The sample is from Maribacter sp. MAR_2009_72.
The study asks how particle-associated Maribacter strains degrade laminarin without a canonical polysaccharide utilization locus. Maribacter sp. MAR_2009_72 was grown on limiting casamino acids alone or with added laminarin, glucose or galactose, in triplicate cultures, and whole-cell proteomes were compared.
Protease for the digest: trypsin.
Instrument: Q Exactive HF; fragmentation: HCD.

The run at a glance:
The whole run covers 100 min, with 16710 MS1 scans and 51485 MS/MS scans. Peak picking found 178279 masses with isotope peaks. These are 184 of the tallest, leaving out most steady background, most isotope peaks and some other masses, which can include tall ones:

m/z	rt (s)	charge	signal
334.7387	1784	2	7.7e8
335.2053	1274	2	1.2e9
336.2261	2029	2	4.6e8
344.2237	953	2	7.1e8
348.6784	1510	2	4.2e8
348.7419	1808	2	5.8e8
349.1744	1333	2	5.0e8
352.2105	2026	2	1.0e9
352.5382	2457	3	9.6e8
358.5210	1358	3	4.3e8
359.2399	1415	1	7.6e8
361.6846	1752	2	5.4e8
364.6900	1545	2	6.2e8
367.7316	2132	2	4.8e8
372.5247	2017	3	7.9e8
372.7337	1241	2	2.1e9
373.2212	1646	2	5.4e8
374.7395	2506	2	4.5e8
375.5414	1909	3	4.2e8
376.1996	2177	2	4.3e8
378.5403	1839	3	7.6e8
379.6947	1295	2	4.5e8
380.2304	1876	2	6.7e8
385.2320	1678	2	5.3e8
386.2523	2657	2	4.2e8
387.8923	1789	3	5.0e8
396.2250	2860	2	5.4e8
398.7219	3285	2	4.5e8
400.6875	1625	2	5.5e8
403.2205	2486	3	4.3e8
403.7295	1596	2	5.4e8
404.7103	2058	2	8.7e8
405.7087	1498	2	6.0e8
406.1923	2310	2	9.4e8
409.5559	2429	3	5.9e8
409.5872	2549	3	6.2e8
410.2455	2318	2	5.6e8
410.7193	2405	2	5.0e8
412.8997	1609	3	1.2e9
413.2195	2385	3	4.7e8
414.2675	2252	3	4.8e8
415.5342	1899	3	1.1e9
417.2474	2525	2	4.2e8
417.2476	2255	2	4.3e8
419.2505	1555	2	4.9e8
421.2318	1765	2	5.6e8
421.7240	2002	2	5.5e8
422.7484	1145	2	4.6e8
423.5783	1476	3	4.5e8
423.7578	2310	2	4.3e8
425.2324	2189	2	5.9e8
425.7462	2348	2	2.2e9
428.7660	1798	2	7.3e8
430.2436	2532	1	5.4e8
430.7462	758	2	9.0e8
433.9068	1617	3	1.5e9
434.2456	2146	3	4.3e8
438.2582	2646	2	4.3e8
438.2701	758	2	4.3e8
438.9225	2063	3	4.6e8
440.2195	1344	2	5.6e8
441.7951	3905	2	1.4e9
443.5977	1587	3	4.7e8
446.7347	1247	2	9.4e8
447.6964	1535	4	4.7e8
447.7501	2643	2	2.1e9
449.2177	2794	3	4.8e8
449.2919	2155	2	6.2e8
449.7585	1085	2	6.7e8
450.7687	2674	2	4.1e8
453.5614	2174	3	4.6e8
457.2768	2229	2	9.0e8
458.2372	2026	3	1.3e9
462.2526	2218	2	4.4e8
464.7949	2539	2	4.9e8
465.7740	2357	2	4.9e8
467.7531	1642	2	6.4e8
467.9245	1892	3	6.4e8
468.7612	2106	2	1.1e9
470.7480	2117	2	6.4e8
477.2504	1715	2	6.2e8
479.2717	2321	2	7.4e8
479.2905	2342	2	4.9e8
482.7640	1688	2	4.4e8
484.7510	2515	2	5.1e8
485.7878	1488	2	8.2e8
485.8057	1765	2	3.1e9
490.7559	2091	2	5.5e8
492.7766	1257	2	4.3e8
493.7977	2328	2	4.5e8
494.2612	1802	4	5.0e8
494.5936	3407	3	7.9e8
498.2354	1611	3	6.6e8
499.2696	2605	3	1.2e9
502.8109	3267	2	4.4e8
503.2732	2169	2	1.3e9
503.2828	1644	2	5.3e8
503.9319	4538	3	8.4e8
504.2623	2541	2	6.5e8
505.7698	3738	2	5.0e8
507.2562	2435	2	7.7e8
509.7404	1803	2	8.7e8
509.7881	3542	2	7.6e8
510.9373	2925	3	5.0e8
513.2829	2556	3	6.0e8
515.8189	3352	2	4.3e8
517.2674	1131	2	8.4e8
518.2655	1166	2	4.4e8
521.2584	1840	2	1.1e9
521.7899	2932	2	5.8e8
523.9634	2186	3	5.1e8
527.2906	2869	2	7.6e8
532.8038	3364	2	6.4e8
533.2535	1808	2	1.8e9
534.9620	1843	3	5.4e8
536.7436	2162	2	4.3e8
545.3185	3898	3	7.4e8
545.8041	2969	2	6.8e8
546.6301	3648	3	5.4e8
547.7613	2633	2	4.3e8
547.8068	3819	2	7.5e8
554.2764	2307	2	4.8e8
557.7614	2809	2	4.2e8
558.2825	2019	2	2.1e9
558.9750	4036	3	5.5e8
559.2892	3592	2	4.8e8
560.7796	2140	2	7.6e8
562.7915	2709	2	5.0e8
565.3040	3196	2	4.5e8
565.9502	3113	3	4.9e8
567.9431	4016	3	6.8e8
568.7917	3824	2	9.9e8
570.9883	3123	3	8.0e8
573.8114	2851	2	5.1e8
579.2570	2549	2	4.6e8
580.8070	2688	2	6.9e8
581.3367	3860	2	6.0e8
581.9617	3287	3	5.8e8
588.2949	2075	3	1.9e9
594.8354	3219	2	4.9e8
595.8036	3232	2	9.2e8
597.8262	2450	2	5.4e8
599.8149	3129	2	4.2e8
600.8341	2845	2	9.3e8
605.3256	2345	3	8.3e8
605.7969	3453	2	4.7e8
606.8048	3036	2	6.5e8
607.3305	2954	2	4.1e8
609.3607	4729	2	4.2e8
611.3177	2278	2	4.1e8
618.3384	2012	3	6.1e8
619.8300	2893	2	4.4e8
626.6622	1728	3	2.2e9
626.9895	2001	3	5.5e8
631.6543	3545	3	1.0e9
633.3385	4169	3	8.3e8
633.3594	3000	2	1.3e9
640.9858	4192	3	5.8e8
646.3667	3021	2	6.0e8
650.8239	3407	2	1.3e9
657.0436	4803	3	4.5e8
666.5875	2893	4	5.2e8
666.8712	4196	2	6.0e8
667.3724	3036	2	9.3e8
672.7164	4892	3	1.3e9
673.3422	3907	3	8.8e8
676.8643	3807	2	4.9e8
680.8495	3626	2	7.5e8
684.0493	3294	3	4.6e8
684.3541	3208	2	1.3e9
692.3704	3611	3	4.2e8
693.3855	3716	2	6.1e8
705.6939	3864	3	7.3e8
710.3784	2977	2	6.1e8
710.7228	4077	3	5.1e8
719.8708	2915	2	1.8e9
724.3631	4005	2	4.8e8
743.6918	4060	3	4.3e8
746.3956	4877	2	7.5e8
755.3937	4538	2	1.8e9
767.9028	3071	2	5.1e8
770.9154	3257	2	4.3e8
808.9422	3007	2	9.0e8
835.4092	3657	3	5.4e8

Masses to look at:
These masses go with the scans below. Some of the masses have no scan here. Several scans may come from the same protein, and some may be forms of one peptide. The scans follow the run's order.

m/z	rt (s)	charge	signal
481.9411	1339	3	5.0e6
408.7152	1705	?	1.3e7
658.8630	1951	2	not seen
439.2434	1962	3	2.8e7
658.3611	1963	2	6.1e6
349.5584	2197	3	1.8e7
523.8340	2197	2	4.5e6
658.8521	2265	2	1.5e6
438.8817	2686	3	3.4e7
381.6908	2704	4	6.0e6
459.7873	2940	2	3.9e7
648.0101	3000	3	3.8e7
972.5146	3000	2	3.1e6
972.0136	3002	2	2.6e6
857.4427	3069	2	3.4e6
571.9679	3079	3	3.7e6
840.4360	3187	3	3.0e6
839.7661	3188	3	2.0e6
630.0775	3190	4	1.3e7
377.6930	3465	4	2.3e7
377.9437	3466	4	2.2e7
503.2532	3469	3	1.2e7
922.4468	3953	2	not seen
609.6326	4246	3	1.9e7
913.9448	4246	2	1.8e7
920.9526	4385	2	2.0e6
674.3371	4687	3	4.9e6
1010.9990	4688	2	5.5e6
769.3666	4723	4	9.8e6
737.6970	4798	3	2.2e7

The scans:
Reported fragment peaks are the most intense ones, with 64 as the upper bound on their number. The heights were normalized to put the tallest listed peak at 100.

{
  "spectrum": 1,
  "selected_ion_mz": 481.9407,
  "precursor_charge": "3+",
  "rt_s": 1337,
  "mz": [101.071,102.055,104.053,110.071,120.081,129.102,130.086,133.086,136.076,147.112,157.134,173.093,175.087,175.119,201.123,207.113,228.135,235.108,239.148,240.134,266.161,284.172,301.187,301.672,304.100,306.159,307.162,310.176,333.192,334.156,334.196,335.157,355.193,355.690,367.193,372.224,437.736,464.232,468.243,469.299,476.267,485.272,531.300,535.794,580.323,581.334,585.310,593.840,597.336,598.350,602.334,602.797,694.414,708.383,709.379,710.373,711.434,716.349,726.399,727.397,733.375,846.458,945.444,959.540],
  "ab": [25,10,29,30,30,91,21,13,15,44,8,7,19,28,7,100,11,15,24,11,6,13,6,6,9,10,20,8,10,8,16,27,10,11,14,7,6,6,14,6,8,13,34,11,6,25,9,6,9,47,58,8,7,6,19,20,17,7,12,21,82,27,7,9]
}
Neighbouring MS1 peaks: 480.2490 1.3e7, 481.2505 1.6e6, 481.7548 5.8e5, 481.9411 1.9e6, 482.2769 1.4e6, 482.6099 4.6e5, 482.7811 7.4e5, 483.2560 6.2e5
Fragment ions:
m/z 733.375: y6
m/z 602.334: y5
m/z 598.350: b5
m/z 531.300: y4
m/z 104.053: imm. M
m/z 175.119: y1
m/z 846.458: y7
m/z 581.334: b5-17
m/z 101.071: imm. Q
m/z 711.434: b6
m/z 468.243: b4-17
m/z 367.193: y6^2+
m/z 485.272: b4
m/z 535.794: y9-17^2+
m/z 240.134: b2-18
m/z 102.055: imm. E
m/z 585.310: y5-17
m/z 959.540: y8
m/z 476.267: prec-17^3+
m/z 716.349: y6-17
m/z 694.414: b6-17
m/z 593.840: y10^2+
m/z 301.672: y5^2+
Proposed peptide: KEVQLLMANNKR (99%)
Source protein: Membrane fusion protein, multidrug efflux system (SAMN05192540_0977, A0A1H4KM39, Maribacter dokdonensis)

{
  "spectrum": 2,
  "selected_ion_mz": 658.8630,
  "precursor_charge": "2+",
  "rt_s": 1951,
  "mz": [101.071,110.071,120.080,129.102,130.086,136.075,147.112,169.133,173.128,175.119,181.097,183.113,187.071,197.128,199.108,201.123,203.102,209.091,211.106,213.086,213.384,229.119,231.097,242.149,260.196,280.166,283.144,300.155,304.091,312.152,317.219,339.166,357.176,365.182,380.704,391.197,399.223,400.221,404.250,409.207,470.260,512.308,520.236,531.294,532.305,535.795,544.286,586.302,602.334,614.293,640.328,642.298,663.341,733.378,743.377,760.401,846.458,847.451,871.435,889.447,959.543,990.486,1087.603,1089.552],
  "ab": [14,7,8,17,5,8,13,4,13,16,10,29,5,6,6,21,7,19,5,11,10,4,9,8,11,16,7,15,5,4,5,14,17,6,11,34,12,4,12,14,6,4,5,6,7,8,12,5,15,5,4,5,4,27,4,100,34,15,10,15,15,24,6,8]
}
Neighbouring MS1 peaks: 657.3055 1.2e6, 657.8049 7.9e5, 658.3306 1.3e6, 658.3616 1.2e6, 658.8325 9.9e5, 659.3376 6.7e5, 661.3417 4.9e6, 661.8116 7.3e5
Fragment ions:
m/z 846.458: y7
m/z 733.378: y6
m/z 201.123: a2
m/z 357.176: b3
m/z 175.119: y1
m/z 959.543: y8
m/z 602.334: y5
m/z 339.166: b3-18
m/z 101.071: imm. Q
m/z 535.795: y9-17^2+
m/z 531.294: y4
m/z 470.260: b4
m/z 1087.603: y9
m/z 211.106: b2-18
m/z 229.119: b2
Proposed peptide: EVQLLMANNKR picked at isotope +1 (99%)
Source protein: Membrane fusion protein, multidrug efflux system (SAMN05192540_0977, A0A1H4KM39, Maribacter dokdonensis)

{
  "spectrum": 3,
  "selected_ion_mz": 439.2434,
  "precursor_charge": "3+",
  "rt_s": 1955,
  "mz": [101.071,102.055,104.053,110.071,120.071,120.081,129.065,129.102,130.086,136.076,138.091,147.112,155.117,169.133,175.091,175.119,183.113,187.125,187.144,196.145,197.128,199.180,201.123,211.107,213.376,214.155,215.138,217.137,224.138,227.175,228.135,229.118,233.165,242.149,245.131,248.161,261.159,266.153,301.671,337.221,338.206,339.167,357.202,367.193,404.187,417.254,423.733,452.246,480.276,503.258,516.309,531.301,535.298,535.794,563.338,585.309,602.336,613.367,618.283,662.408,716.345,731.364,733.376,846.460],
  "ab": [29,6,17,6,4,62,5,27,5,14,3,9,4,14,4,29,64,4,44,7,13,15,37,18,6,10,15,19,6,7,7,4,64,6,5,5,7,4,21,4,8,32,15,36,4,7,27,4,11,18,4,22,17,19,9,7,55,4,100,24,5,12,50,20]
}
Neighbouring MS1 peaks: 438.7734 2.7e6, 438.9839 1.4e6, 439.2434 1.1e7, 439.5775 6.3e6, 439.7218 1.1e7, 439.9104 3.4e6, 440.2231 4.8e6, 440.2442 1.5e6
Against scan 1, the neutral mass is about 128.09 Da lighter. Shared peaks include that scan's y1, y4, y5, y5^2+, y6, y6^2+ and y7.
Fragment ions:
m/z 602.336: y5
m/z 733.376: y6
m/z 201.123: a2
m/z 367.193: y6^2+
m/z 339.167: b3-18
m/z 175.119: y1
m/z 101.071: imm. Q
m/z 423.733: y7^2+
m/z 531.301: y4
m/z 301.671: y5^2+
m/z 846.460: y7
m/z 535.794: y9-17^2+
m/z 211.107: b2-18
m/z 104.053: imm. M
m/z 480.276: y8^2+
m/z 417.254: y3
m/z 585.309: y5-17
m/z 102.055: a1
m/z 716.345: y6-17
m/z 229.118: b2
m/z 266.153: y4^2+
m/z 452.246: b4-18
Proposed peptide: EVQLLMANNKR (99%)
Source protein: Membrane fusion protein, multidrug efflux system (SAMN05192540_0977, A0A1H4KM39, Maribacter dokdonensis)

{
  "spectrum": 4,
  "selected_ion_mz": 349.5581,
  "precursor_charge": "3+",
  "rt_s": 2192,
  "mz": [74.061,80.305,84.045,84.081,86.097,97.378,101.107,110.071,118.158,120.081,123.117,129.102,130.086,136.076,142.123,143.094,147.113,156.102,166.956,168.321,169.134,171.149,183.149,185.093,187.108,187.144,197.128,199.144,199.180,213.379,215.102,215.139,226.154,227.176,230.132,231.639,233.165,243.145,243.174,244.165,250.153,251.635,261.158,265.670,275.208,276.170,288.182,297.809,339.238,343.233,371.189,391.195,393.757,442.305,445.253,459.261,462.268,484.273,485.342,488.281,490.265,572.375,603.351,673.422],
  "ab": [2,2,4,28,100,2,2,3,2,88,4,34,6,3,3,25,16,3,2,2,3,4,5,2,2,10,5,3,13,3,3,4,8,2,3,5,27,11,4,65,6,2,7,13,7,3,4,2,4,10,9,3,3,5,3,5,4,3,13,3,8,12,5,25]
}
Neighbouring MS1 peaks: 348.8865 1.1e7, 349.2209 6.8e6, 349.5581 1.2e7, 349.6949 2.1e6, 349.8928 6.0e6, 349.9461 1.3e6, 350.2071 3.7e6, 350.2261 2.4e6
Fragment ions:
m/z 86.097: imm. L/I
m/z 120.081: imm. F
m/z 129.102: y1-18
m/z 84.081: imm. K-17
m/z 233.165: a2
m/z 673.422: y6
m/z 147.113: y1
m/z 485.342: y4
m/z 199.180: int. LI-28
m/z 572.375: y5
m/z 243.145: b2-18
m/z 187.144: int. IT-28
m/z 275.208: y2
m/z 261.158: b2
m/z 130.086: y1-17
m/z 197.128: int. IT-18
m/z 243.174: y4^2+
m/z 339.238: int. PIK
m/z 215.139: int. IT
m/z 393.757: y7^2+
m/z 101.107: imm. K
m/z 227.176: int. LI
m/z 74.061: y1^2+
m/z 185.093: int. SP
Proposed peptide: FLITSPIKK (99%)
Source protein: Membrane fusion protein, multidrug efflux system (SAMN05192540_0977, A0A1H4KM39, Maribacter dokdonensis)
Likely also present: FKDVLVVPK/3 at m/z 348.89, with y2 244.165, b2 276.170, y3 343.233, b3 391.195, b4 490.265, b5 603.351

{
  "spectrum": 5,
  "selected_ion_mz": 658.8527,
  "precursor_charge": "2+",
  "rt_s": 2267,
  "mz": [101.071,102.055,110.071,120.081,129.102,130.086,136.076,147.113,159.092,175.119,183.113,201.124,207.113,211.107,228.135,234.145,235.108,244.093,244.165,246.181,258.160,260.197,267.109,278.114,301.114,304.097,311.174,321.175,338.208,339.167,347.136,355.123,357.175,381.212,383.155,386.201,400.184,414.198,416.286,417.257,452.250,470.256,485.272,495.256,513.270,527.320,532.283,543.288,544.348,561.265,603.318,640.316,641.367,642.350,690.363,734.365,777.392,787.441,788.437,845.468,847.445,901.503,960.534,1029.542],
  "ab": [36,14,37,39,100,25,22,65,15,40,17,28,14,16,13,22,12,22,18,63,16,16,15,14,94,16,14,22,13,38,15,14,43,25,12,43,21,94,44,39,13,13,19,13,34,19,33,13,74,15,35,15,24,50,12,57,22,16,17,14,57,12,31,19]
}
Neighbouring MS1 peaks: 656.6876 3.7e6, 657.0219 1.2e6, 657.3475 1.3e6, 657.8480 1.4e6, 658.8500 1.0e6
Compared with scan 3, this peptide measures about 0.98 Da heavier. Recurring here: that scan's y1 and y3. Shifted by that mass: scan 3's y4 to 532.283, y5 to 603.318, y6 to 734.365, y7 to 847.445.
Fragment ions:
m/z 301.114: int. AN[Deamidated]N
m/z 847.445: y7
m/z 734.365: y6
m/z 357.175: b3
m/z 175.119: y1
m/z 417.257: y3
m/z 339.167: b3-18
m/z 101.071: imm. Q
m/z 603.318: y5
m/z 532.283: y4
m/z 960.534: y8
m/z 201.124: a2
m/z 211.107: b2-18
m/z 102.055: a1
m/z 470.256: b4
m/z 452.250: b4-18
Proposed peptide: EVQLLMAN[Deamidated]NKR (98%)
Source protein: Membrane fusion protein, multidrug efflux system (SAMN05192540_0977, A0A1H4KM39, Maribacter dokdonensis)

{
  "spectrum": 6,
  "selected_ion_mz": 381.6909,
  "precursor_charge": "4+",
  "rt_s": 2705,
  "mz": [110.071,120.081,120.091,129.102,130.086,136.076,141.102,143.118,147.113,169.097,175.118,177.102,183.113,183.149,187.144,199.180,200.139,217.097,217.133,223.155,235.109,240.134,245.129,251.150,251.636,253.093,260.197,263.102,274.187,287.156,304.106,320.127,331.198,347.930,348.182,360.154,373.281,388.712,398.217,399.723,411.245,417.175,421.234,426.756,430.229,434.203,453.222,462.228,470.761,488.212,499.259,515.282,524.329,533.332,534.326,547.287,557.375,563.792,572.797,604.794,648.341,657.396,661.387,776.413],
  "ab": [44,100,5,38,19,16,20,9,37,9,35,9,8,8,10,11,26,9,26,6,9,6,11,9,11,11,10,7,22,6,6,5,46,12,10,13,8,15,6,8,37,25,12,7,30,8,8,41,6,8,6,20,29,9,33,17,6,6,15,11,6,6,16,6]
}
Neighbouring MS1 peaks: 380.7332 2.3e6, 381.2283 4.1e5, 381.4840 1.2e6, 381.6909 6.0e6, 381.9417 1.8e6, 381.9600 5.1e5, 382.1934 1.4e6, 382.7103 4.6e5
Fragment ions:
m/z 120.081: imm. F
m/z 331.198: y5^2+
m/z 110.071: imm. H
m/z 462.228: y7^2+
m/z 411.245: y3
m/z 175.118: y1
m/z 430.229: y7-64^2+
m/z 524.329: y4
m/z 217.133: int. PF-28
m/z 417.175: int. PFDG
m/z 274.187: y2
m/z 141.102: a2
m/z 661.387: y5
m/z 572.797: y10-64^2+
m/z 388.712: y6^2+
m/z 360.154: int. PFD
m/z 253.093: int. DH
m/z 604.794: y10^2+
m/z 245.129: int. PF
m/z 251.150: int. HL
m/z 169.097: b2
m/z 235.109: int. FD-28
m/z 488.212: b5
m/z 453.222: y7-18^2+
m/z 263.102: int. FD
m/z 776.413: y6
m/z 223.155: int. HL-28
Proposed peptide: APFDGIM[Oxidation]DHLHVR (99%)
Source protein: Membrane fusion protein, multidrug efflux system (SAMN05192540_0977, A0A1H4KM39, Maribacter dokdonensis)

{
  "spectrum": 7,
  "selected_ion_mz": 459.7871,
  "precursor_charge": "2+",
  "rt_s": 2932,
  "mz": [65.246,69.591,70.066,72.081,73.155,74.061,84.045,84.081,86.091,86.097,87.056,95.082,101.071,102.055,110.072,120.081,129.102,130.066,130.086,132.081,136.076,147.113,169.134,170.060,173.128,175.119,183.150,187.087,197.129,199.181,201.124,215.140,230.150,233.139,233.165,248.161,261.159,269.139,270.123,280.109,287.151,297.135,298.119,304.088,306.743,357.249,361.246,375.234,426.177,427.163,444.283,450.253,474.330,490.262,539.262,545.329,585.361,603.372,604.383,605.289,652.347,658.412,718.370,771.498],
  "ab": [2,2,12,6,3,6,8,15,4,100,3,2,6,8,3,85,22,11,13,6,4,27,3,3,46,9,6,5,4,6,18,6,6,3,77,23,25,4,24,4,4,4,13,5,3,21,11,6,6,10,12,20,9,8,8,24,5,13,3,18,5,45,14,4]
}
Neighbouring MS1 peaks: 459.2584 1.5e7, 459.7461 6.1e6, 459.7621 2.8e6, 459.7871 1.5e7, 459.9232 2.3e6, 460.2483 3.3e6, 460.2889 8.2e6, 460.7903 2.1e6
Compared with scan 4, the neutral mass is about 128.09 Da lighter. Shared peaks include scan 4's b2 and y1. Moved by the same mass: that scan's y4 to 357.249 (y3 here), y5 to 444.283 (y4 here), y6 to 545.329 (y5 here).
Fragment ions:
m/z 86.097: imm. L/I
m/z 120.081: imm. F
m/z 233.165: a2
m/z 658.412: y6
m/z 147.113: y1
m/z 261.159: b2
m/z 545.329: y5
m/z 129.102: y1-18
m/z 357.249: y3
m/z 84.081: imm. K-17
m/z 130.086: y1-17
m/z 444.283: y4
m/z 70.066: imm. P
m/z 74.061: imm. T
m/z 215.140: int. IT
m/z 771.498: y7
m/z 197.129: int. IT-18
Proposed peptide: FLITSPIK (99%)
Source protein: Membrane fusion protein, multidrug efflux system (SAMN05192540_0977, A0A1H4KM39, Maribacter dokdonensis)

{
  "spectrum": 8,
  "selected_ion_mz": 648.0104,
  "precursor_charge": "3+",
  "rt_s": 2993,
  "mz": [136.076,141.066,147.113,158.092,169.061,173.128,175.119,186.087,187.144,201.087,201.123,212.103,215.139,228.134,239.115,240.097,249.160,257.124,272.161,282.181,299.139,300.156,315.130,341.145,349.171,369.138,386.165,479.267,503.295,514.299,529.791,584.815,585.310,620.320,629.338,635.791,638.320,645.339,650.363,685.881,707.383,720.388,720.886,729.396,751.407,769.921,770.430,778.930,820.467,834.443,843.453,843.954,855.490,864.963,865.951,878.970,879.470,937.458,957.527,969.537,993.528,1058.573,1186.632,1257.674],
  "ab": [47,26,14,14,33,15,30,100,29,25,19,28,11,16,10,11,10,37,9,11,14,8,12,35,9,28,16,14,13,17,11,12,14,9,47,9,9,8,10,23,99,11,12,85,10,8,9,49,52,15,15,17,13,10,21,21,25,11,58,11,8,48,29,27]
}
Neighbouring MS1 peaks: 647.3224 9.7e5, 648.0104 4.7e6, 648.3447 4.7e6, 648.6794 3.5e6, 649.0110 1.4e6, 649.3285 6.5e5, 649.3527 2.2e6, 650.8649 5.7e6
Fragment ions:
m/z 186.087: b2
m/z 707.383: y6
m/z 729.396: y13^2+
m/z 957.527: y8
m/z 820.467: y7
m/z 778.930: y14^2+
m/z 1058.573: y9
m/z 629.338: y11^2+
m/z 257.124: b3
m/z 169.061: b2-17
m/z 175.119: y1
m/z 1186.632: y10
m/z 369.138: b4-17
m/z 1257.674: y11
m/z 201.087: int. AE
m/z 879.470: y16^2+ 13C
m/z 685.881: y12^2+
m/z 878.970: y16^2+
m/z 201.123: int. SL
m/z 843.954: y15^2+ 13C
m/z 228.134: int. NI
m/z 386.165: b4
m/z 173.128: int. SL-28
m/z 834.443: y15-18^2+
m/z 843.453: y15^2+
m/z 585.310: y10-17^2+
m/z 158.092: a2
m/z 479.267: y8^2+
m/z 503.295: y4
m/z 584.815: y10-18^2+
m/z 315.130: int. NAE
m/z 720.886: y13-17^2+
m/z 720.388: y13-18^2+
m/z 529.791: y9^2+
m/z 240.097: b3-17
m/z 650.363: y5
m/z 239.115: b3-18
m/z 272.161: int. SLA
m/z 638.320: b13-17^2+
m/z 300.156: int. AEV
m/z 769.921: y14-18^2+
Proposed peptide: ANAEVSLAQTHLGFTNIR (99%)
Source protein: Membrane fusion protein, multidrug efflux system (SAMN05192540_0977, A0A1H4KM39, Maribacter dokdonensis)

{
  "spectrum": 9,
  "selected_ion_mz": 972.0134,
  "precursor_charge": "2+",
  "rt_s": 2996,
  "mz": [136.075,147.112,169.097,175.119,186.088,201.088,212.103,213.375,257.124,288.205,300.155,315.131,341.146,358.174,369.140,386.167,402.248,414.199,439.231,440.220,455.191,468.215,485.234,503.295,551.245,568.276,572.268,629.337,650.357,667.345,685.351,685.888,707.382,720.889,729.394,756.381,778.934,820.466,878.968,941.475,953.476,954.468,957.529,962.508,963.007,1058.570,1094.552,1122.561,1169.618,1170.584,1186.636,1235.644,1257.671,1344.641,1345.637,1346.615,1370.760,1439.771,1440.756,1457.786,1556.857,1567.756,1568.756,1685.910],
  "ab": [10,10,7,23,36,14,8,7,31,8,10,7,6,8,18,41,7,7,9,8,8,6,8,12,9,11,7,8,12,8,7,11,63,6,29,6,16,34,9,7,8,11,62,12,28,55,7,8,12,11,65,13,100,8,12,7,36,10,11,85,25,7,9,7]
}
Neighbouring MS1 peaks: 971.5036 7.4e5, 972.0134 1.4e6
Fragment ions:
m/z 1257.671: y11
m/z 1457.786: y13
m/z 1186.636: y10
m/z 707.382: y6
m/z 957.529: y8
m/z 1058.570: y9
m/z 386.167: b4
m/z 1370.760: y12
m/z 186.088: b2
m/z 820.466: y7
m/z 257.124: b3
m/z 729.394: y13^2+
m/z 963.007: prec-17^2+
m/z 1556.857: y14
m/z 175.119: y1
m/z 369.140: b4-17
m/z 778.934: y14^2+
m/z 201.088: int. AE
m/z 1235.644: b12
m/z 650.357: y5
m/z 503.295: y4
m/z 962.508: prec-18^2+
m/z 1169.618: y10-17
m/z 1440.756: y13-17
m/z 685.888: y12^2+
m/z 300.155: int. AEV
m/z 1439.771: y13-18
m/z 878.968: y16^2+
m/z 1122.561: b11
m/z 485.234: b5
m/z 358.174: a4
m/z 667.345: b7-18
m/z 629.337: y11^2+
m/z 288.205: y2
m/z 572.268: b6
m/z 402.248: y3
m/z 1685.910: y15
m/z 315.131: int. NAE
m/z 685.351: b7
m/z 414.199: int. NAEV
m/z 1094.552: a11
m/z 468.215: b5-17
m/z 720.889: y13-17^2+
m/z 756.381: b8
Proposed peptide: ANAEVSLAQTHLGFTNIR picked at isotope +1 (99%)
Source protein: Membrane fusion protein, multidrug efflux system (SAMN05192540_0977, A0A1H4KM39, Maribacter dokdonensis)

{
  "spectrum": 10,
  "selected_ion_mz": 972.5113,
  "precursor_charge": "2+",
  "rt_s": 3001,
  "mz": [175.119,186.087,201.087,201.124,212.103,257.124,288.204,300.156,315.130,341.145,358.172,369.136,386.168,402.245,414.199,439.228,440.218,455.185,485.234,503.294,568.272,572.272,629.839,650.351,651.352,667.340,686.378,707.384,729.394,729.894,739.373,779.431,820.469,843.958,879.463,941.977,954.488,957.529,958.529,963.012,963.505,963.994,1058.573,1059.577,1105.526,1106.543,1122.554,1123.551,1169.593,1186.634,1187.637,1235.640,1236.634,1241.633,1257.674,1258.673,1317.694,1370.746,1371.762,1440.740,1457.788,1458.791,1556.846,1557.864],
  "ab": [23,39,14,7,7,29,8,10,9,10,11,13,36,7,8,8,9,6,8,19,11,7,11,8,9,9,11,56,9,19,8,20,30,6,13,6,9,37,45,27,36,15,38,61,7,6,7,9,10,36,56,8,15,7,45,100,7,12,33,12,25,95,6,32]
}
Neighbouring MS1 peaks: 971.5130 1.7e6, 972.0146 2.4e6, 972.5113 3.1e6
Fragment ions:
m/z 1258.673: y11
m/z 1458.791: y13
m/z 1059.577: y9 13C
m/z 1187.637: y10
m/z 707.384: y6
m/z 958.529: y8 13C
m/z 186.087: b2
m/z 1058.573: y9
m/z 957.529: y8
m/z 386.168: b4
m/z 963.505: prec-17^2+
m/z 1371.762: y12
m/z 1557.864: y14
m/z 820.469: y7
m/z 257.124: b3
m/z 963.012: prec-18^2+
m/z 175.119: y1
m/z 779.431: y14^2+
m/z 503.294: y4
m/z 729.894: y13^2+
m/z 1236.634: b12
m/z 201.087: int. AE
m/z 879.463: y16^2+
m/z 369.136: b4-17
m/z 1440.740: b14
m/z 686.378: y12^2+
m/z 358.172: a4
m/z 629.839: y11^2+
m/z 300.156: int. AEV
m/z 1169.593: y10-18
m/z 315.130: int. NAE
m/z 1123.551: b11
m/z 667.340: b7-18
m/z 651.352: y5 13C
m/z 650.351: y5
m/z 485.234: b5
m/z 288.204: y2
m/z 739.373: b8-17
m/z 414.199: int. NAEV
m/z 572.272: b6
m/z 1105.526: b11-18
m/z 402.245: y3
m/z 1241.633: y11-17
m/z 201.124: int. SL
m/z 843.958: y15^2+
Proposed peptide: ANAEVSLAQ[Deamidated]THLGFTNIR picked at isotope +1 (60%); ANAEVSLAQTHLGFTNIR picked at isotope +2 (30%)
Source protein: Membrane fusion protein, multidrug efflux system (SAMN05192540_0977, A0A1H4KM39, Maribacter dokdonensis)

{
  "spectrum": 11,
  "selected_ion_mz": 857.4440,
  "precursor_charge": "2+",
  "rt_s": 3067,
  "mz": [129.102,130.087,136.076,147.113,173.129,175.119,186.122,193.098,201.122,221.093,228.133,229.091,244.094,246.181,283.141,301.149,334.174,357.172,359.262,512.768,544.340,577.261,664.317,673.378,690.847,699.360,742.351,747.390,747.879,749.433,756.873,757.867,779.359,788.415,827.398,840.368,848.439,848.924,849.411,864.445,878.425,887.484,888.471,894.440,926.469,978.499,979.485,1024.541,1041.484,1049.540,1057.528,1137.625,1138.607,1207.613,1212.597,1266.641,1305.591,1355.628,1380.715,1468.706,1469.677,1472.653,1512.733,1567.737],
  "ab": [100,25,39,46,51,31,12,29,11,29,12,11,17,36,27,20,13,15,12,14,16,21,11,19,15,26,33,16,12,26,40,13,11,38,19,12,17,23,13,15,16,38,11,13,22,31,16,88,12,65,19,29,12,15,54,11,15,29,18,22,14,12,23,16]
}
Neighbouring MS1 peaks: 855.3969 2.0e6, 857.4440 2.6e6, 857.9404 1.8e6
Fragment ions:
m/z 129.102: y1-18
m/z 1024.541: y9
m/z 147.113: y1
m/z 136.076: imm. Y
m/z 887.484: y8
m/z 788.415: y7
m/z 246.181: y2
m/z 221.093: b2
m/z 1355.628: b12
m/z 193.098: a2
m/z 1137.625: y10
m/z 130.087: y1-17
m/z 848.924: prec-17^2+
m/z 926.469: b8
m/z 1468.706: b13
m/z 577.261: b5
m/z 673.378: y6
m/z 827.398: b7
m/z 1380.715: y12
m/z 244.094: int. NE
m/z 848.439: prec-18^2+
m/z 747.390: y13^2+
m/z 544.340: y5
m/z 690.847: y12^2+
m/z 512.768: y9^2+
m/z 334.174: b3
m/z 1041.484: b9
m/z 228.133: int. LN
m/z 359.262: y3
Proposed peptide: GYLNEIHVDEGQIVK (99%)
Source protein: Membrane fusion protein, multidrug efflux system (SAMN05192540_0977, A0A1H4KM39, Maribacter dokdonensis)

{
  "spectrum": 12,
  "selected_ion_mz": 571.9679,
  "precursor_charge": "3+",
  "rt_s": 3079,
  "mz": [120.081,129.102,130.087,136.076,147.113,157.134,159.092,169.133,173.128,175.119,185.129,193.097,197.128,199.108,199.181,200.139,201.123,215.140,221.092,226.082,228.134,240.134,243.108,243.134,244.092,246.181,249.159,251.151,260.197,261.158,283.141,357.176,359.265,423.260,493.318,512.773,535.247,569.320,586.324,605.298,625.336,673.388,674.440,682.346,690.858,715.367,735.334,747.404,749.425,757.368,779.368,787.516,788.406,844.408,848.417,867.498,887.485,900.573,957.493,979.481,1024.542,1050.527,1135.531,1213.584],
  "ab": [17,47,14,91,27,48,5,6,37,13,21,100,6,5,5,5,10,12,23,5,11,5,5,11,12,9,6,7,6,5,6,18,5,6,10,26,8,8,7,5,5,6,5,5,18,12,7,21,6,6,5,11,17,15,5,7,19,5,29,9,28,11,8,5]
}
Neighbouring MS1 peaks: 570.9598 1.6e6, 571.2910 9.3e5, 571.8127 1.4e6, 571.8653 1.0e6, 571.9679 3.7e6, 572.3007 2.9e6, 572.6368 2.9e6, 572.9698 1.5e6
The same neutral mass as scan 11, in a different charge state and at about the same time. Shared peaks include that scan's y3, y6, y7, y8, y9, y9^2+, y12^2+ and y13^2+.
Fragment ions:
m/z 193.097: a2
m/z 136.076: imm. Y
m/z 129.102: y1-18
m/z 1024.542: y9
m/z 147.113: y1
m/z 512.773: y9^2+
m/z 221.092: b2
m/z 747.404: y13^2+
m/z 887.485: y8
m/z 357.176: int. LNE
m/z 690.858: y12^2+
m/z 788.406: y7
m/z 130.087: y1-17
m/z 215.140: int. EI-28
m/z 244.092: int. NE
m/z 228.134: int. LN
m/z 243.134: int. EI
m/z 246.181: y2
m/z 569.320: y10^2+
m/z 251.151: int. IH
m/z 673.388: y6
m/z 682.346: y12-17^2+
m/z 359.265: y3
m/z 226.082: int. NE-18
m/z 200.139: int. LN-28
Proposed peptide: GYLNEIHVDEGQIVK (99%)
Source protein: Membrane fusion protein, multidrug efflux system (SAMN05192540_0977, A0A1H4KM39, Maribacter dokdonensis)

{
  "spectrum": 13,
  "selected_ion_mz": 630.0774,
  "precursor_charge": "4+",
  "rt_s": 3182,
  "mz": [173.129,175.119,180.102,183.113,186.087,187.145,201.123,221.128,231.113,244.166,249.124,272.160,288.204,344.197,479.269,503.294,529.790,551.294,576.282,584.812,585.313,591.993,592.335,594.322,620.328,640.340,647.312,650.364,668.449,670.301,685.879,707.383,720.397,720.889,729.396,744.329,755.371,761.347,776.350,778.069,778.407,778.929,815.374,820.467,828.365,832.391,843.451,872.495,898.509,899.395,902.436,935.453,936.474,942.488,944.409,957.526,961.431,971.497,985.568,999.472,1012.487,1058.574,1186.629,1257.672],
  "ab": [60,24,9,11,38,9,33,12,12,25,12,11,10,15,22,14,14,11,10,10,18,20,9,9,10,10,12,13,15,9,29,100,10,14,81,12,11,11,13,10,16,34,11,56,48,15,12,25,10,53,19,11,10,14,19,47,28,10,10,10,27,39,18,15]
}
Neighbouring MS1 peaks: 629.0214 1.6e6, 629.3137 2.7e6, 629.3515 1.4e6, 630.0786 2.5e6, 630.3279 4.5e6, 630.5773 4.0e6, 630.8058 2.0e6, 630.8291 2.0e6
Compared with scan 8, this peptide measures about 575.27 Da heavier. Shared peaks include that scan's y9, y9^2+, y10, y11, y12^2+, y13^2+, y14^2+ and y15^2+. Moved by the same mass: that scan's b3 to 832.391 (b8 here), b4 to 961.431 (b9 here).
Fragment ions:
m/z 707.383: y6
m/z 729.396: y13^2+
m/z 173.129: int. SL-28
m/z 820.467: y7
m/z 957.526: y8
m/z 1058.574: y9
m/z 186.087: b2
m/z 778.929: y14^2+
m/z 201.123: int. SL
m/z 685.879: y12^2+
m/z 961.431: b9
m/z 175.119: y1
m/z 479.269: y8^2+
m/z 944.409: b9-17
m/z 585.313: y10-17^2+
m/z 1186.629: y10
m/z 778.407: y21^3+ 13C
m/z 1257.672: y11
m/z 832.391: b8
m/z 720.889: y13-17^2+
m/z 529.790: y9^2+
m/z 503.294: y4
m/z 650.364: y5
m/z 221.128: int. FT-28
m/z 744.329: b7-17
m/z 647.312: b6
m/z 231.113: int. FT-18
m/z 249.124: int. FT
m/z 843.451: y15^2+
m/z 815.374: b8-17
m/z 183.113: int. SL-18
m/z 761.347: b7
m/z 272.160: int. SLA
m/z 288.204: y2
m/z 620.328: y11-18^2+
m/z 584.812: y10-18^2+
m/z 576.282: b5
m/z 778.069: y21^3+
m/z 971.497: y18^2+
m/z 720.397: y13-18^2+
Proposed peptide: ANFDKANAEVSLAQTHLGFTNIR (99%)
Source protein: Membrane fusion protein, multidrug efflux system (SAMN05192540_0977, A0A1H4KM39, Maribacter dokdonensis)

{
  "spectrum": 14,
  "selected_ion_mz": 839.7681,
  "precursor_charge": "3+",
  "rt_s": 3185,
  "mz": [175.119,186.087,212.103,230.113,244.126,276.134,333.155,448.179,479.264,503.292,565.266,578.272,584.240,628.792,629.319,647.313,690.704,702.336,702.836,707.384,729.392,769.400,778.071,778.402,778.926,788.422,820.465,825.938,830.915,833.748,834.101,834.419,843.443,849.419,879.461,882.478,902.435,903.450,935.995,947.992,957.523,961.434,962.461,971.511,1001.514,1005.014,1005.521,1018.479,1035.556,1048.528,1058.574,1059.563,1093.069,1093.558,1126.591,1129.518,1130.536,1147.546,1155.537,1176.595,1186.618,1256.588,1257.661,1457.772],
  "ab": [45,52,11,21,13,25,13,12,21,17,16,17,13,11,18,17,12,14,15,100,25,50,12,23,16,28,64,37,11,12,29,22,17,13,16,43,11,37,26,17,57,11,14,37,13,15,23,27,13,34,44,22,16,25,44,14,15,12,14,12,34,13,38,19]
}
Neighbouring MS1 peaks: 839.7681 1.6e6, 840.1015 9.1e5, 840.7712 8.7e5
Same neutral mass as scan 13, in a different charge state and at about the same time. Recurring here: that scan's y9, y10, y11, y13^2+, y14^2+, y15^2+, y18^2+ and y21^3+.
Fragment ions:
m/z 707.384: y6
m/z 820.465: y7
m/z 957.523: y8
m/z 186.087: b2
m/z 175.119: y1
m/z 1058.574: y9
m/z 1257.661: y11
m/z 971.511: y18^2+
m/z 1186.618: y10
m/z 834.101: prec-17^3+
m/z 935.995: y17^2+
m/z 729.392: y13^2+
m/z 778.402: y21^3+ 13C
m/z 230.113: int. QT
m/z 479.264: y8^2+
m/z 1457.772: y13
m/z 503.292: y4
m/z 843.443: y15^2+
m/z 647.313: b6
m/z 565.266: b11-18^2+
m/z 778.926: y14^2+
m/z 1093.069: y20^2+
m/z 1129.518: b11-18
m/z 849.419: b16^2+
m/z 244.126: int. DK
m/z 1035.556: y19^2+
m/z 333.155: b3
m/z 1147.546: b11
m/z 448.179: b4
m/z 778.071: y21^3+
m/z 833.748: prec-18^3+
m/z 961.434: b9
m/z 212.103: int. QT-18
Proposed peptide: ANFDKANAEVSLAQTHLGFTNIR (99%)
Source protein: Membrane fusion protein, multidrug efflux system (SAMN05192540_0977, A0A1H4KM39, Maribacter dokdonensis)

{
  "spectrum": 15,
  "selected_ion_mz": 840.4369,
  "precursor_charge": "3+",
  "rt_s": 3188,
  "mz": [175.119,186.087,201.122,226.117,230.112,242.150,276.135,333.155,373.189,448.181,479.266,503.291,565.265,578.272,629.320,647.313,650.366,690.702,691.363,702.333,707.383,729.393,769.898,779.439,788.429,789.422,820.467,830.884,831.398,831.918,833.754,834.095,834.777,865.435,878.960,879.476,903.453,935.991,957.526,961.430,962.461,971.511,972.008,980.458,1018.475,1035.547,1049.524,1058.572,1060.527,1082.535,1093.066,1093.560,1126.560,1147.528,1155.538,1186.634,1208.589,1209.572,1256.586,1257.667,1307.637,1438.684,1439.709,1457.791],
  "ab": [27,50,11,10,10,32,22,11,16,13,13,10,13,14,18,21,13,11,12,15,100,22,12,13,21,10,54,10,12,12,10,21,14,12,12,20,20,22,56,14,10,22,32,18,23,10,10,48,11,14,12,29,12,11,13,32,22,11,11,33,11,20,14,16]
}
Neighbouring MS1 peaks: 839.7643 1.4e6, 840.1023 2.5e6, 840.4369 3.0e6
Fragment ions:
m/z 707.383: y6
m/z 957.526: y8
m/z 820.467: y7
m/z 186.087: b2
m/z 1058.572: y9
m/z 1257.667: y11
m/z 972.008: y18^2+ 13C
m/z 1186.634: y10
m/z 1093.560: y20^2+ 13C
m/z 175.119: y1
m/z 971.511: y18^2+
m/z 935.991: y17^2+
m/z 729.393: y13^2+
m/z 834.095: prec-17^3+
m/z 647.313: b6
m/z 1457.791: y13
m/z 961.430: b9
m/z 479.266: y8^2+
m/z 565.265: b11-18^2+
m/z 448.181: b4
m/z 650.366: y5
m/z 878.960: y16^2+
m/z 1093.066: y20^2+
m/z 333.155: b3
m/z 201.122: int. SL
m/z 1147.528: b11
m/z 1035.547: y19^2+
m/z 833.754: prec-18^3+
m/z 503.291: y4
m/z 230.112: int. QT
m/z 1049.524: b20-18^2+
Proposed peptide: ANFDKANAEVSLAQTHLGFTNIR picked at isotope +2 (99%)
Source protein: Membrane fusion protein, multidrug efflux system (SAMN05192540_0977, A0A1H4KM39, Maribacter dokdonensis)

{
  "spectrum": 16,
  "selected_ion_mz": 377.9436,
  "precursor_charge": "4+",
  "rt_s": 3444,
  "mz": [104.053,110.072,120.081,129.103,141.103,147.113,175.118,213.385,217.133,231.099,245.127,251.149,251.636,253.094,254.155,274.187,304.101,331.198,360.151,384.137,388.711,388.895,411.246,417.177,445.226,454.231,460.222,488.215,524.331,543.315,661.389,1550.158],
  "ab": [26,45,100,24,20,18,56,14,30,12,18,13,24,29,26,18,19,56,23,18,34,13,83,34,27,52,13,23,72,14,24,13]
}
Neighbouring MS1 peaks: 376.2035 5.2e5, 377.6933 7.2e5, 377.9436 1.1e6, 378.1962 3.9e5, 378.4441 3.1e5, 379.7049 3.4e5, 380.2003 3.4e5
Fragment ions:
m/z 120.081: imm. F
m/z 411.246: y3
m/z 524.331: y4
m/z 175.118: y1
m/z 331.198: y5^2+
m/z 454.231: y7^2+
m/z 110.072: imm. H
m/z 417.177: int. PFDG
m/z 388.711: y6^2+
m/z 217.133: int. PF-28
m/z 253.094: int. DH
m/z 445.226: y7-18^2+
m/z 254.155: y4-17^2+
m/z 104.053: imm. M
m/z 661.389: y5
m/z 488.215: b5
m/z 141.103: a2
m/z 274.187: y2
m/z 245.127: int. PF
m/z 251.149: int. HL
m/z 460.222: a5
Proposed peptide: APFDGIMDHLHVR picked at isotope +1 (99%)
Source protein: Membrane fusion protein, multidrug efflux system (SAMN05192540_0977, A0A1H4KM39, Maribacter dokdonensis)

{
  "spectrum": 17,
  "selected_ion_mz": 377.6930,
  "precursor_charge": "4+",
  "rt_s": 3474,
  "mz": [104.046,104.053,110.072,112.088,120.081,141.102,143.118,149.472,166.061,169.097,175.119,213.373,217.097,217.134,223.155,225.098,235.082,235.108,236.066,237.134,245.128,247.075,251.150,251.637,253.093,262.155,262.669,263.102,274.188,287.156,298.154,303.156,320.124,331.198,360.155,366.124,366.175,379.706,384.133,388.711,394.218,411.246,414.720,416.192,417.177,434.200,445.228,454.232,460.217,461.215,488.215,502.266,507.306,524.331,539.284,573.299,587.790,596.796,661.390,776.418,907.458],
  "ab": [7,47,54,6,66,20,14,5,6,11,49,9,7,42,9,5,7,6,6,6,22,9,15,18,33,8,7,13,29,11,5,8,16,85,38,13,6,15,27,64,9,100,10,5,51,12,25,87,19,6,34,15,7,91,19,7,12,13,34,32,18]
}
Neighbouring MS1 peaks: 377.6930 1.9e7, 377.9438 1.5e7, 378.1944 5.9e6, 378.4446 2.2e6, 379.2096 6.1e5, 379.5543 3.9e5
Relative to scan 6, this peptide measures about 15.99 Da lighter. Shared peaks include scan 6's y1, y2, y3, y4, y5, y5^2+, y6 and y6^2+. Shifted by that mass, divided by the ion's charge: that scan's y7^2+ to 454.232, y10^2+ to 596.796.
Fragment ions:
m/z 411.246: y3
m/z 524.331: y4
m/z 454.232: y7^2+
m/z 331.198: y5^2+
m/z 120.081: imm. F
m/z 388.711: y6^2+
m/z 110.072: imm. H
m/z 417.177: int. PFDG
m/z 175.119: y1
m/z 104.053: imm. M
m/z 217.134: int. PF-28
m/z 360.155: int. PFD
m/z 661.390: y5
m/z 488.215: b5
m/z 253.093: int. DH
m/z 776.418: y6
m/z 274.188: y2
m/z 384.133: int. MDH
m/z 445.228: y7-18^2+
m/z 245.128: int. PF
m/z 141.102: a2
m/z 460.217: a5
m/z 539.284: y9^2+
m/z 907.458: y7
m/z 320.124: int. FDG
m/z 379.706: y6-18^2+
m/z 251.150: int. HL
m/z 502.266: y8-17^2+
m/z 596.796: y10^2+
m/z 263.102: int. FD
m/z 587.790: y10-18^2+
m/z 169.097: b2
m/z 223.155: int. HL-28
m/z 247.075: int. MD
m/z 394.218: y3-17
m/z 303.156: y7^3+
m/z 262.669: y4^2+
m/z 507.306: y4-17
m/z 235.108: int. FD-28
m/z 112.088: imm. R-17
m/z 237.134: int. HV
m/z 366.175: int. DHL
m/z 298.154: b3-18
m/z 225.098: int. DH-28
Proposed peptide: APFDGIMDHLHVR (99%)
Source protein: Membrane fusion protein, multidrug efflux system (SAMN05192540_0977, A0A1H4KM39, Maribacter dokdonensis)

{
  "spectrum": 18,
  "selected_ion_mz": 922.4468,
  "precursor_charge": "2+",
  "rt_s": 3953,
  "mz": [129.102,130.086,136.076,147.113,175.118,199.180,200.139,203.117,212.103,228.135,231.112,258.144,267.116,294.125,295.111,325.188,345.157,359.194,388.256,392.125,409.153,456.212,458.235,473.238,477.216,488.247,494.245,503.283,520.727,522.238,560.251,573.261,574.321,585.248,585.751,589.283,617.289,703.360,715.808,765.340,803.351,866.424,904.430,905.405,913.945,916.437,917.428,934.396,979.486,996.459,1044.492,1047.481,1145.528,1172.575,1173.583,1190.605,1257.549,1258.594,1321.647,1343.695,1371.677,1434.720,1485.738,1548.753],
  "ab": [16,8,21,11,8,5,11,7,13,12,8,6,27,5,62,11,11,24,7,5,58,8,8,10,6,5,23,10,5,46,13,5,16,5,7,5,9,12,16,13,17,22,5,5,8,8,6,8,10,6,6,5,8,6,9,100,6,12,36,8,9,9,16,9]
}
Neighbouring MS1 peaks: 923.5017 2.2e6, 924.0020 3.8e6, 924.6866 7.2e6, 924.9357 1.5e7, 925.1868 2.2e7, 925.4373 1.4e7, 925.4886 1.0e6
Fragment ions:
m/z 1190.605: y10
m/z 295.111: b2
m/z 409.153: b3
m/z 522.238: b4
m/z 1321.647: y11
m/z 267.116: a2
m/z 494.245: a4
m/z 866.424: y7
m/z 136.076: imm. Y
m/z 574.321: y5
m/z 129.102: y1-18
m/z 212.103: int. PN
m/z 228.135: int. NI
m/z 703.360: y6
m/z 325.188: int. PNI
m/z 147.113: y1
m/z 200.139: int. NI-28
m/z 345.157: b3-64
m/z 503.283: y4
m/z 1173.583: y10-17
m/z 1434.720: y12
m/z 617.289: int. PNIYE
m/z 231.112: b2-64
m/z 130.086: y1-17
m/z 388.256: y3
m/z 258.144: y2-17
m/z 392.125: b3-17
m/z 589.283: b5-64
m/z 488.247: int. PNIY
Proposed peptide: M[Oxidation]FNIMPNIYEADLQK picked at isotope +1 (90%)
Source protein: Membrane fusion protein, multidrug efflux system (SAMN05192540_0977, A0A1H4KM39, Maribacter dokdonensis)

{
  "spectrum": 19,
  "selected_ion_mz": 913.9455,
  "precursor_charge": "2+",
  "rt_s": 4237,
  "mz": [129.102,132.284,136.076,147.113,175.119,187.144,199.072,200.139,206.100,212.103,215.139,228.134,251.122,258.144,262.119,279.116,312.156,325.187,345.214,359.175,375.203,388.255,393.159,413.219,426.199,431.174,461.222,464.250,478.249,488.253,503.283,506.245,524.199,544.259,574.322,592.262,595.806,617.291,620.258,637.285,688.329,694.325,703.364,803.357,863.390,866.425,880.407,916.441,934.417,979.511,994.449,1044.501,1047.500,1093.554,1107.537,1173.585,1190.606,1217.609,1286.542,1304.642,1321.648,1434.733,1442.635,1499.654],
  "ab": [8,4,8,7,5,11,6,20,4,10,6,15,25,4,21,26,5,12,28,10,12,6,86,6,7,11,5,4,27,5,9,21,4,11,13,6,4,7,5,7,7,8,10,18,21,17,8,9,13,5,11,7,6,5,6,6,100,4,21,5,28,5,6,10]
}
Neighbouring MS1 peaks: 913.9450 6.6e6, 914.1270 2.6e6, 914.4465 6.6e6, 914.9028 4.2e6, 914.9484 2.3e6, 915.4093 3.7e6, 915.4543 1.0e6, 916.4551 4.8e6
Fragment ions:
m/z 1190.606: y10
m/z 393.159: b3
m/z 1321.648: y11
m/z 478.249: a4
m/z 279.116: b2
m/z 251.122: a2
m/z 506.245: b4
m/z 262.119: int. FN
m/z 200.139: int. NI-28
m/z 866.425: y7
m/z 228.134: int. NI
m/z 574.322: y5
m/z 375.203: int. FNI
m/z 325.187: int. PNI
m/z 703.364: y6
m/z 212.103: int. PN
m/z 359.175: int. NIM
m/z 503.283: y4
m/z 136.076: imm. Y
m/z 129.102: y1-18
m/z 617.291: int. PNIYE
m/z 147.113: y1
m/z 637.285: b5
m/z 688.329: int. PNIYEA
m/z 388.255: y3
m/z 1173.585: y10-17
m/z 979.511: y8
m/z 1093.554: y9
m/z 488.253: int. PNIY
m/z 620.258: b5-17
m/z 1434.733: y12
m/z 258.144: y2-17
m/z 595.806: y10^2+
Proposed peptide: MFNIMPNIYEADLQK (99%)
Source protein: Membrane fusion protein, multidrug efflux system (SAMN05192540_0977, A0A1H4KM39, Maribacter dokdonensis)

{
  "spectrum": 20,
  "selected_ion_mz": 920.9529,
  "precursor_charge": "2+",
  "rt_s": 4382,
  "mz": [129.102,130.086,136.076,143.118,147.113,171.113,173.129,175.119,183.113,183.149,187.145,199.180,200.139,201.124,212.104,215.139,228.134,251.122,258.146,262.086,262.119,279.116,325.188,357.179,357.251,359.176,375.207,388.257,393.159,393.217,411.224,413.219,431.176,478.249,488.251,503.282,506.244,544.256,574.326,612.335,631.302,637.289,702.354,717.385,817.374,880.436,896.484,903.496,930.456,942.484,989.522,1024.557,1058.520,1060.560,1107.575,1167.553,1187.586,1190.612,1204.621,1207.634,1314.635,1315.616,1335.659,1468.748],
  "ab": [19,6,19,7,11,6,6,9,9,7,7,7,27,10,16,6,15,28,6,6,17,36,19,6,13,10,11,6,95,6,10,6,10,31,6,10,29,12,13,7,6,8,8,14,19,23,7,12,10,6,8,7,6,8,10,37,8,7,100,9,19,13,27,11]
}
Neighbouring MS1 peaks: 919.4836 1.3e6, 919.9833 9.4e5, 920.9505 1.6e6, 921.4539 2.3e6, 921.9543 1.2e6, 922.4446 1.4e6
Relative to scan 19, the neutral mass is about 14.01 Da heavier. Recurring here: scan 19's b2, b3, b4, b5, y1, y3, y4 and y5. Shifted by that mass: scan 19's y6 to 717.385, y7 to 880.436, y9 to 1107.575, y10 to 1204.621, y11 to 1335.659.
Fragment ions:
m/z 1204.621: y10
m/z 393.159: b3
m/z 279.116: b2
m/z 478.249: a4
m/z 506.244: b4
m/z 251.122: a2
m/z 200.139: int. NI-28
m/z 1335.659: y11
m/z 880.436: y7
m/z 325.188: int. PNI
m/z 136.076: imm. Y
m/z 129.102: y1-18
m/z 262.119: int. FN
m/z 212.104: int. PN
m/z 228.134: int. NI
m/z 717.385: y6
m/z 574.326: y5
m/z 147.113: y1
m/z 503.282: y4
m/z 1107.575: y9
m/z 359.176: int. NIM
m/z 1187.586: y10-17
m/z 637.289: b5
m/z 258.146: y2-17
m/z 130.086: y1-17
m/z 388.257: y3
m/z 357.179: int. DLQ
m/z 488.251: int. PNIY
Proposed peptide: MFNIMPNIYE[Methyl]ADLQK (90%)
Source protein: Membrane fusion protein, multidrug efflux system (SAMN05192540_0977, A0A1H4KM39, Maribacter dokdonensis)

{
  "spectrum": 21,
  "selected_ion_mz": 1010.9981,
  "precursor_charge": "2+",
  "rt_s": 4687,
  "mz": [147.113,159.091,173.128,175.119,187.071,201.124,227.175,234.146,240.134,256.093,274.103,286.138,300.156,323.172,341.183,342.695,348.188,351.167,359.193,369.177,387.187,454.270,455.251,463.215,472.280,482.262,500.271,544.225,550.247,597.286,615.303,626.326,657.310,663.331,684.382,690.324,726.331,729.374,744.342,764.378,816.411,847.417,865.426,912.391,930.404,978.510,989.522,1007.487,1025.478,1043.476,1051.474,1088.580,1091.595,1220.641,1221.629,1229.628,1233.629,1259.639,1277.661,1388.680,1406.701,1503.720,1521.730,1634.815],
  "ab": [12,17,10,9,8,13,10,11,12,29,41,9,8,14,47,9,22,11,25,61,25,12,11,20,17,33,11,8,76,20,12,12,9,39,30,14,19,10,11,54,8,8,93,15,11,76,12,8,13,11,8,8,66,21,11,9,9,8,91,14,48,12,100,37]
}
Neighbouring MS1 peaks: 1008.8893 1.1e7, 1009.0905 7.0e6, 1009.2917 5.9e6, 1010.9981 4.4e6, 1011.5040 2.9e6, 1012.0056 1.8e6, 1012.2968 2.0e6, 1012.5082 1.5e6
Fragment ions:
m/z 1521.730: y14
m/z 865.426: y8
m/z 1277.661: y12
m/z 978.510: y9
m/z 550.247: y5
m/z 1091.595: y10
m/z 369.177: b4-18
m/z 764.378: y7
m/z 1406.701: y13
m/z 274.103: b3
m/z 663.331: y6
m/z 1634.815: y15
m/z 482.262: b5-18
m/z 256.093: b3-18
m/z 387.187: b4
m/z 359.193: a4
m/z 348.188: y3
m/z 1220.641: y11
m/z 597.286: b6-18
m/z 463.215: y4
m/z 726.331: b7-18
m/z 472.280: a5
m/z 912.391: b9-18
m/z 1388.680: y13-18
m/z 201.124: int. SL
m/z 1025.478: b10-18
m/z 147.113: y1
m/z 1503.720: y14-18
m/z 615.303: b6
m/z 234.146: y2
m/z 930.404: b9
m/z 744.342: b7
m/z 500.271: b5
m/z 227.175: int. LL
m/z 173.128: int. SL-28
m/z 300.156: int. GEL
m/z 187.071: b2
m/z 847.417: y8-18
m/z 1259.639: y12-18
Proposed peptide: EGSLLDEGELLTTLSDNSK (99%)
Source protein: Membrane fusion protein, multidrug efflux system (SAMN05192540_0977, A0A1H4KM39, Maribacter dokdonensis)

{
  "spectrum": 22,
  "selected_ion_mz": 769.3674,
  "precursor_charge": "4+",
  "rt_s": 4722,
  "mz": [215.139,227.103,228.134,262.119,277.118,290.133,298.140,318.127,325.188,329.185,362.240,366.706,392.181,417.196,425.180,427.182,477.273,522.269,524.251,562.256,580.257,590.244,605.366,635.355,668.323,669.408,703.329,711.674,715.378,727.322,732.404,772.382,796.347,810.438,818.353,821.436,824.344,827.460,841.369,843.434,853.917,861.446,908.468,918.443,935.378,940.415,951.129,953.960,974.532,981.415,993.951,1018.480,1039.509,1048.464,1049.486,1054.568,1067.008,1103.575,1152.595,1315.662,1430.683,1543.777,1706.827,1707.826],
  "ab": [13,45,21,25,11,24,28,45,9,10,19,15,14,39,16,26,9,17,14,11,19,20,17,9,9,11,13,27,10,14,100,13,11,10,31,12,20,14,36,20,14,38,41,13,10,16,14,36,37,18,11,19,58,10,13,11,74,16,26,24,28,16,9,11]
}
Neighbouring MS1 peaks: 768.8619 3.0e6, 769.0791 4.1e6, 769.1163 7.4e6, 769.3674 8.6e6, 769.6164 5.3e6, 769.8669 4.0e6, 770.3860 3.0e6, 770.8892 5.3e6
Fragment ions:
m/z 1067.008: y18^2+
m/z 1039.509: y9
m/z 227.103: int. PE
m/z 318.127: b2
m/z 908.468: y8
m/z 417.196: b3
m/z 841.369: b6
m/z 953.960: y16^2+
m/z 1430.683: y12
m/z 298.140: int. PEA
m/z 711.674: y18^3+
m/z 1152.595: y10
m/z 427.182: int. PEAE
m/z 262.119: int. FN
m/z 290.133: a2
m/z 1315.662: y11
m/z 824.344: b6-17
m/z 590.244: int. PEAEY
m/z 580.257: b4
m/z 362.240: y3
m/z 1018.480: y17^2+
m/z 605.366: y5
m/z 1543.777: y13
m/z 425.180: int. YFN
m/z 727.322: b5
m/z 524.251: int. VYFN
m/z 392.181: int. YLD
m/z 853.917: y14^2+
m/z 772.382: y13^2+
m/z 918.443: y15^2+
m/z 703.329: int. PEAEYL
m/z 821.436: y7
m/z 562.256: b4-18
m/z 1707.826: y14 13C
m/z 1706.827: y14
m/z 477.273: y4
Proposed peptide: MWVYFNVPEAEYLDYIMSTDKDSKK picked at isotope +2 (99%)
Source protein: Membrane fusion protein, multidrug efflux system (SAMN05192540_0977, A0A1H4KM39, Maribacter dokdonensis)

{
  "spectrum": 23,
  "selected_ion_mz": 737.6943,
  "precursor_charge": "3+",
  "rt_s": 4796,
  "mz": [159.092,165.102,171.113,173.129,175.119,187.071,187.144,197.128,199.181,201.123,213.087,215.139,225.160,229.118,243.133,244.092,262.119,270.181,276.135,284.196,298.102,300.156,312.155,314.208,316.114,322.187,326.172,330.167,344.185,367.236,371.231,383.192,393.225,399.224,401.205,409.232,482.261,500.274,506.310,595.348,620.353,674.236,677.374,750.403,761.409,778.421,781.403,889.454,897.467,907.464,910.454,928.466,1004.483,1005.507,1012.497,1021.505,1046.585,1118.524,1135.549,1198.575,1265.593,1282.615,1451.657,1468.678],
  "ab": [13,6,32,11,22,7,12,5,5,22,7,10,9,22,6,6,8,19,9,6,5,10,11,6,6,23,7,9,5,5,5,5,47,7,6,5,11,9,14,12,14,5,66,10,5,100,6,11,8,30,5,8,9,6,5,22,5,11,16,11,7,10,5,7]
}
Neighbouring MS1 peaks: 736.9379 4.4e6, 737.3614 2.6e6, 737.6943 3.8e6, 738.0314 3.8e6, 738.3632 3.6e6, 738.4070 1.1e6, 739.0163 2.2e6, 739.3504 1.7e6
Fragment ions:
m/z 778.421: y7
m/z 677.374: y6
m/z 393.225: y3
m/z 171.113: b2
m/z 907.464: y8
m/z 322.187: y2
m/z 1021.505: y9
m/z 175.119: y1
m/z 229.118: int. VE
m/z 201.123: int. VE-28
m/z 270.181: b3
m/z 1135.549: y10
m/z 620.353: y5
m/z 506.310: y4
m/z 595.348: b6-18
m/z 187.144: int. TI-28
m/z 312.155: int. VET-18
m/z 889.454: y8-18
m/z 1118.524: y10-17
m/z 482.261: b5-18
m/z 215.139: int. TI
m/z 300.156: int. IEG
m/z 1282.615: y11
m/z 500.274: b5
m/z 330.167: int. VET
m/z 1004.483: y9-17
m/z 262.119: int. FN
m/z 928.466: b9
m/z 399.224: b4
m/z 1468.678: y13
m/z 187.071: int. EG
m/z 1265.593: y11-17
m/z 243.133: int. IE
m/z 244.092: int. NE
m/z 316.114: int. EGE
m/z 401.205: int. TIEG
m/z 781.403: b8-18
m/z 371.231: a4
m/z 910.454: b9-18
m/z 298.102: int. EGE-18
m/z 1451.657: y13-17
m/z 197.128: int. TI-18
Proposed peptide: GIVETIEGEFNNETGNIAFR picked at isotope +1 (99%)
Source protein: Membrane fusion protein, multidrug efflux system (SAMN05192540_0977, A0A1H4KM39, Maribacter dokdonensis)

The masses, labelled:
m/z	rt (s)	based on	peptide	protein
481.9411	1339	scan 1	KEVQLLMANNKR	Membrane fusion protein, multidrug efflux system (A0A1H4KM39)
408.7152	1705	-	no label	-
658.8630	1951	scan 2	EVQLLMANNKR picked at isotope +1	Membrane fusion protein, multidrug efflux system (A0A1H4KM39)
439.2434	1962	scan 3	EVQLLMANNKR	Membrane fusion protein, multidrug efflux system (A0A1H4KM39)
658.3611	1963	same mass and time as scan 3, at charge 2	EVQLLMANNKR	Membrane fusion protein, multidrug efflux system (A0A1H4KM39)
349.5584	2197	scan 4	FLITSPIKK	Membrane fusion protein, multidrug efflux system (A0A1H4KM39)
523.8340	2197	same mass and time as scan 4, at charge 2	FLITSPIKK	Membrane fusion protein, multidrug efflux system (A0A1H4KM39)
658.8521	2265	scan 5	EVQLLMAN[Deamidated]NKR	Membrane fusion protein, multidrug efflux system (A0A1H4KM39)
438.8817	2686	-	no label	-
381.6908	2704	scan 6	APFDGIM[Oxidation]DHLHVR	Membrane fusion protein, multidrug efflux system (A0A1H4KM39)
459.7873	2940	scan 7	FLITSPIK	Membrane fusion protein, multidrug efflux system (A0A1H4KM39)
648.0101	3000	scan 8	ANAEVSLAQTHLGFTNIR	Membrane fusion protein, multidrug efflux system (A0A1H4KM39)
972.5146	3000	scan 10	ANAEVSLAQ[Deamidated]THLGFTNIR picked at isotope +1 (uncertain)	Membrane fusion protein, multidrug efflux system (A0A1H4KM39)
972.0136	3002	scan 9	ANAEVSLAQTHLGFTNIR picked at isotope +1	Membrane fusion protein, multidrug efflux system (A0A1H4KM39)
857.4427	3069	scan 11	GYLNEIHVDEGQIVK	Membrane fusion protein, multidrug efflux system (A0A1H4KM39)
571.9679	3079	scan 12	GYLNEIHVDEGQIVK	Membrane fusion protein, multidrug efflux system (A0A1H4KM39)
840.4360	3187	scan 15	ANFDKANAEVSLAQTHLGFTNIR picked at isotope +2	Membrane fusion protein, multidrug efflux system (A0A1H4KM39)
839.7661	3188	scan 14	ANFDKANAEVSLAQTHLGFTNIR	Membrane fusion protein, multidrug efflux system (A0A1H4KM39)
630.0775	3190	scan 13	ANFDKANAEVSLAQTHLGFTNIR	Membrane fusion protein, multidrug efflux system (A0A1H4KM39)
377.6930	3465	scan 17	APFDGIMDHLHVR	Membrane fusion protein, multidrug efflux system (A0A1H4KM39)
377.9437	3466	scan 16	APFDGIMDHLHVR picked at isotope +1	Membrane fusion protein, multidrug efflux system (A0A1H4KM39)
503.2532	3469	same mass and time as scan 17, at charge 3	APFDGIMDHLHVR	Membrane fusion protein, multidrug efflux system (A0A1H4KM39)
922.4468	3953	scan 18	M[Oxidation]FNIMPNIYEADLQK picked at isotope +1	Membrane fusion protein, multidrug efflux system (A0A1H4KM39)
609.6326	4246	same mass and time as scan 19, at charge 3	MFNIMPNIYEADLQK	Membrane fusion protein, multidrug efflux system (A0A1H4KM39)
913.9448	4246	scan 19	MFNIMPNIYEADLQK	Membrane fusion protein, multidrug efflux system (A0A1H4KM39)
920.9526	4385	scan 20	MFNIMPNIYE[Methyl]ADLQK	Membrane fusion protein, multidrug efflux system (A0A1H4KM39)
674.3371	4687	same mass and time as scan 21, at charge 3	EGSLLDEGELLTTLSDNSK	Membrane fusion protein, multidrug efflux system (A0A1H4KM39)
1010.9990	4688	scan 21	EGSLLDEGELLTTLSDNSK	Membrane fusion protein, multidrug efflux system (A0A1H4KM39)
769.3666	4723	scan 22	MWVYFNVPEAEYLDYIMSTDKDSKK picked at isotope +2	Membrane fusion protein, multidrug efflux system (A0A1H4KM39)
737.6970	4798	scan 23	GIVETIEGEFNNETGNIAFR picked at isotope +1	Membrane fusion protein, multidrug efflux system (A0A1H4KM39)

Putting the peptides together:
- Scans 1, 2, 3, 4, 5, 6, 7, 8, 9, 10, 11, 12, 13, 14, 15, 16, 17, 18, 19, 20, 21, 22 and 23: 12 peptides of Membrane fusion protein, multidrug efflux system (SAMN05192540_0977, A0A1H4KM39, Maribacter dokdonensis). These scans cover residues 33-41, 67-81, 86-100, 134-224 and 229-248 of its 361 residues.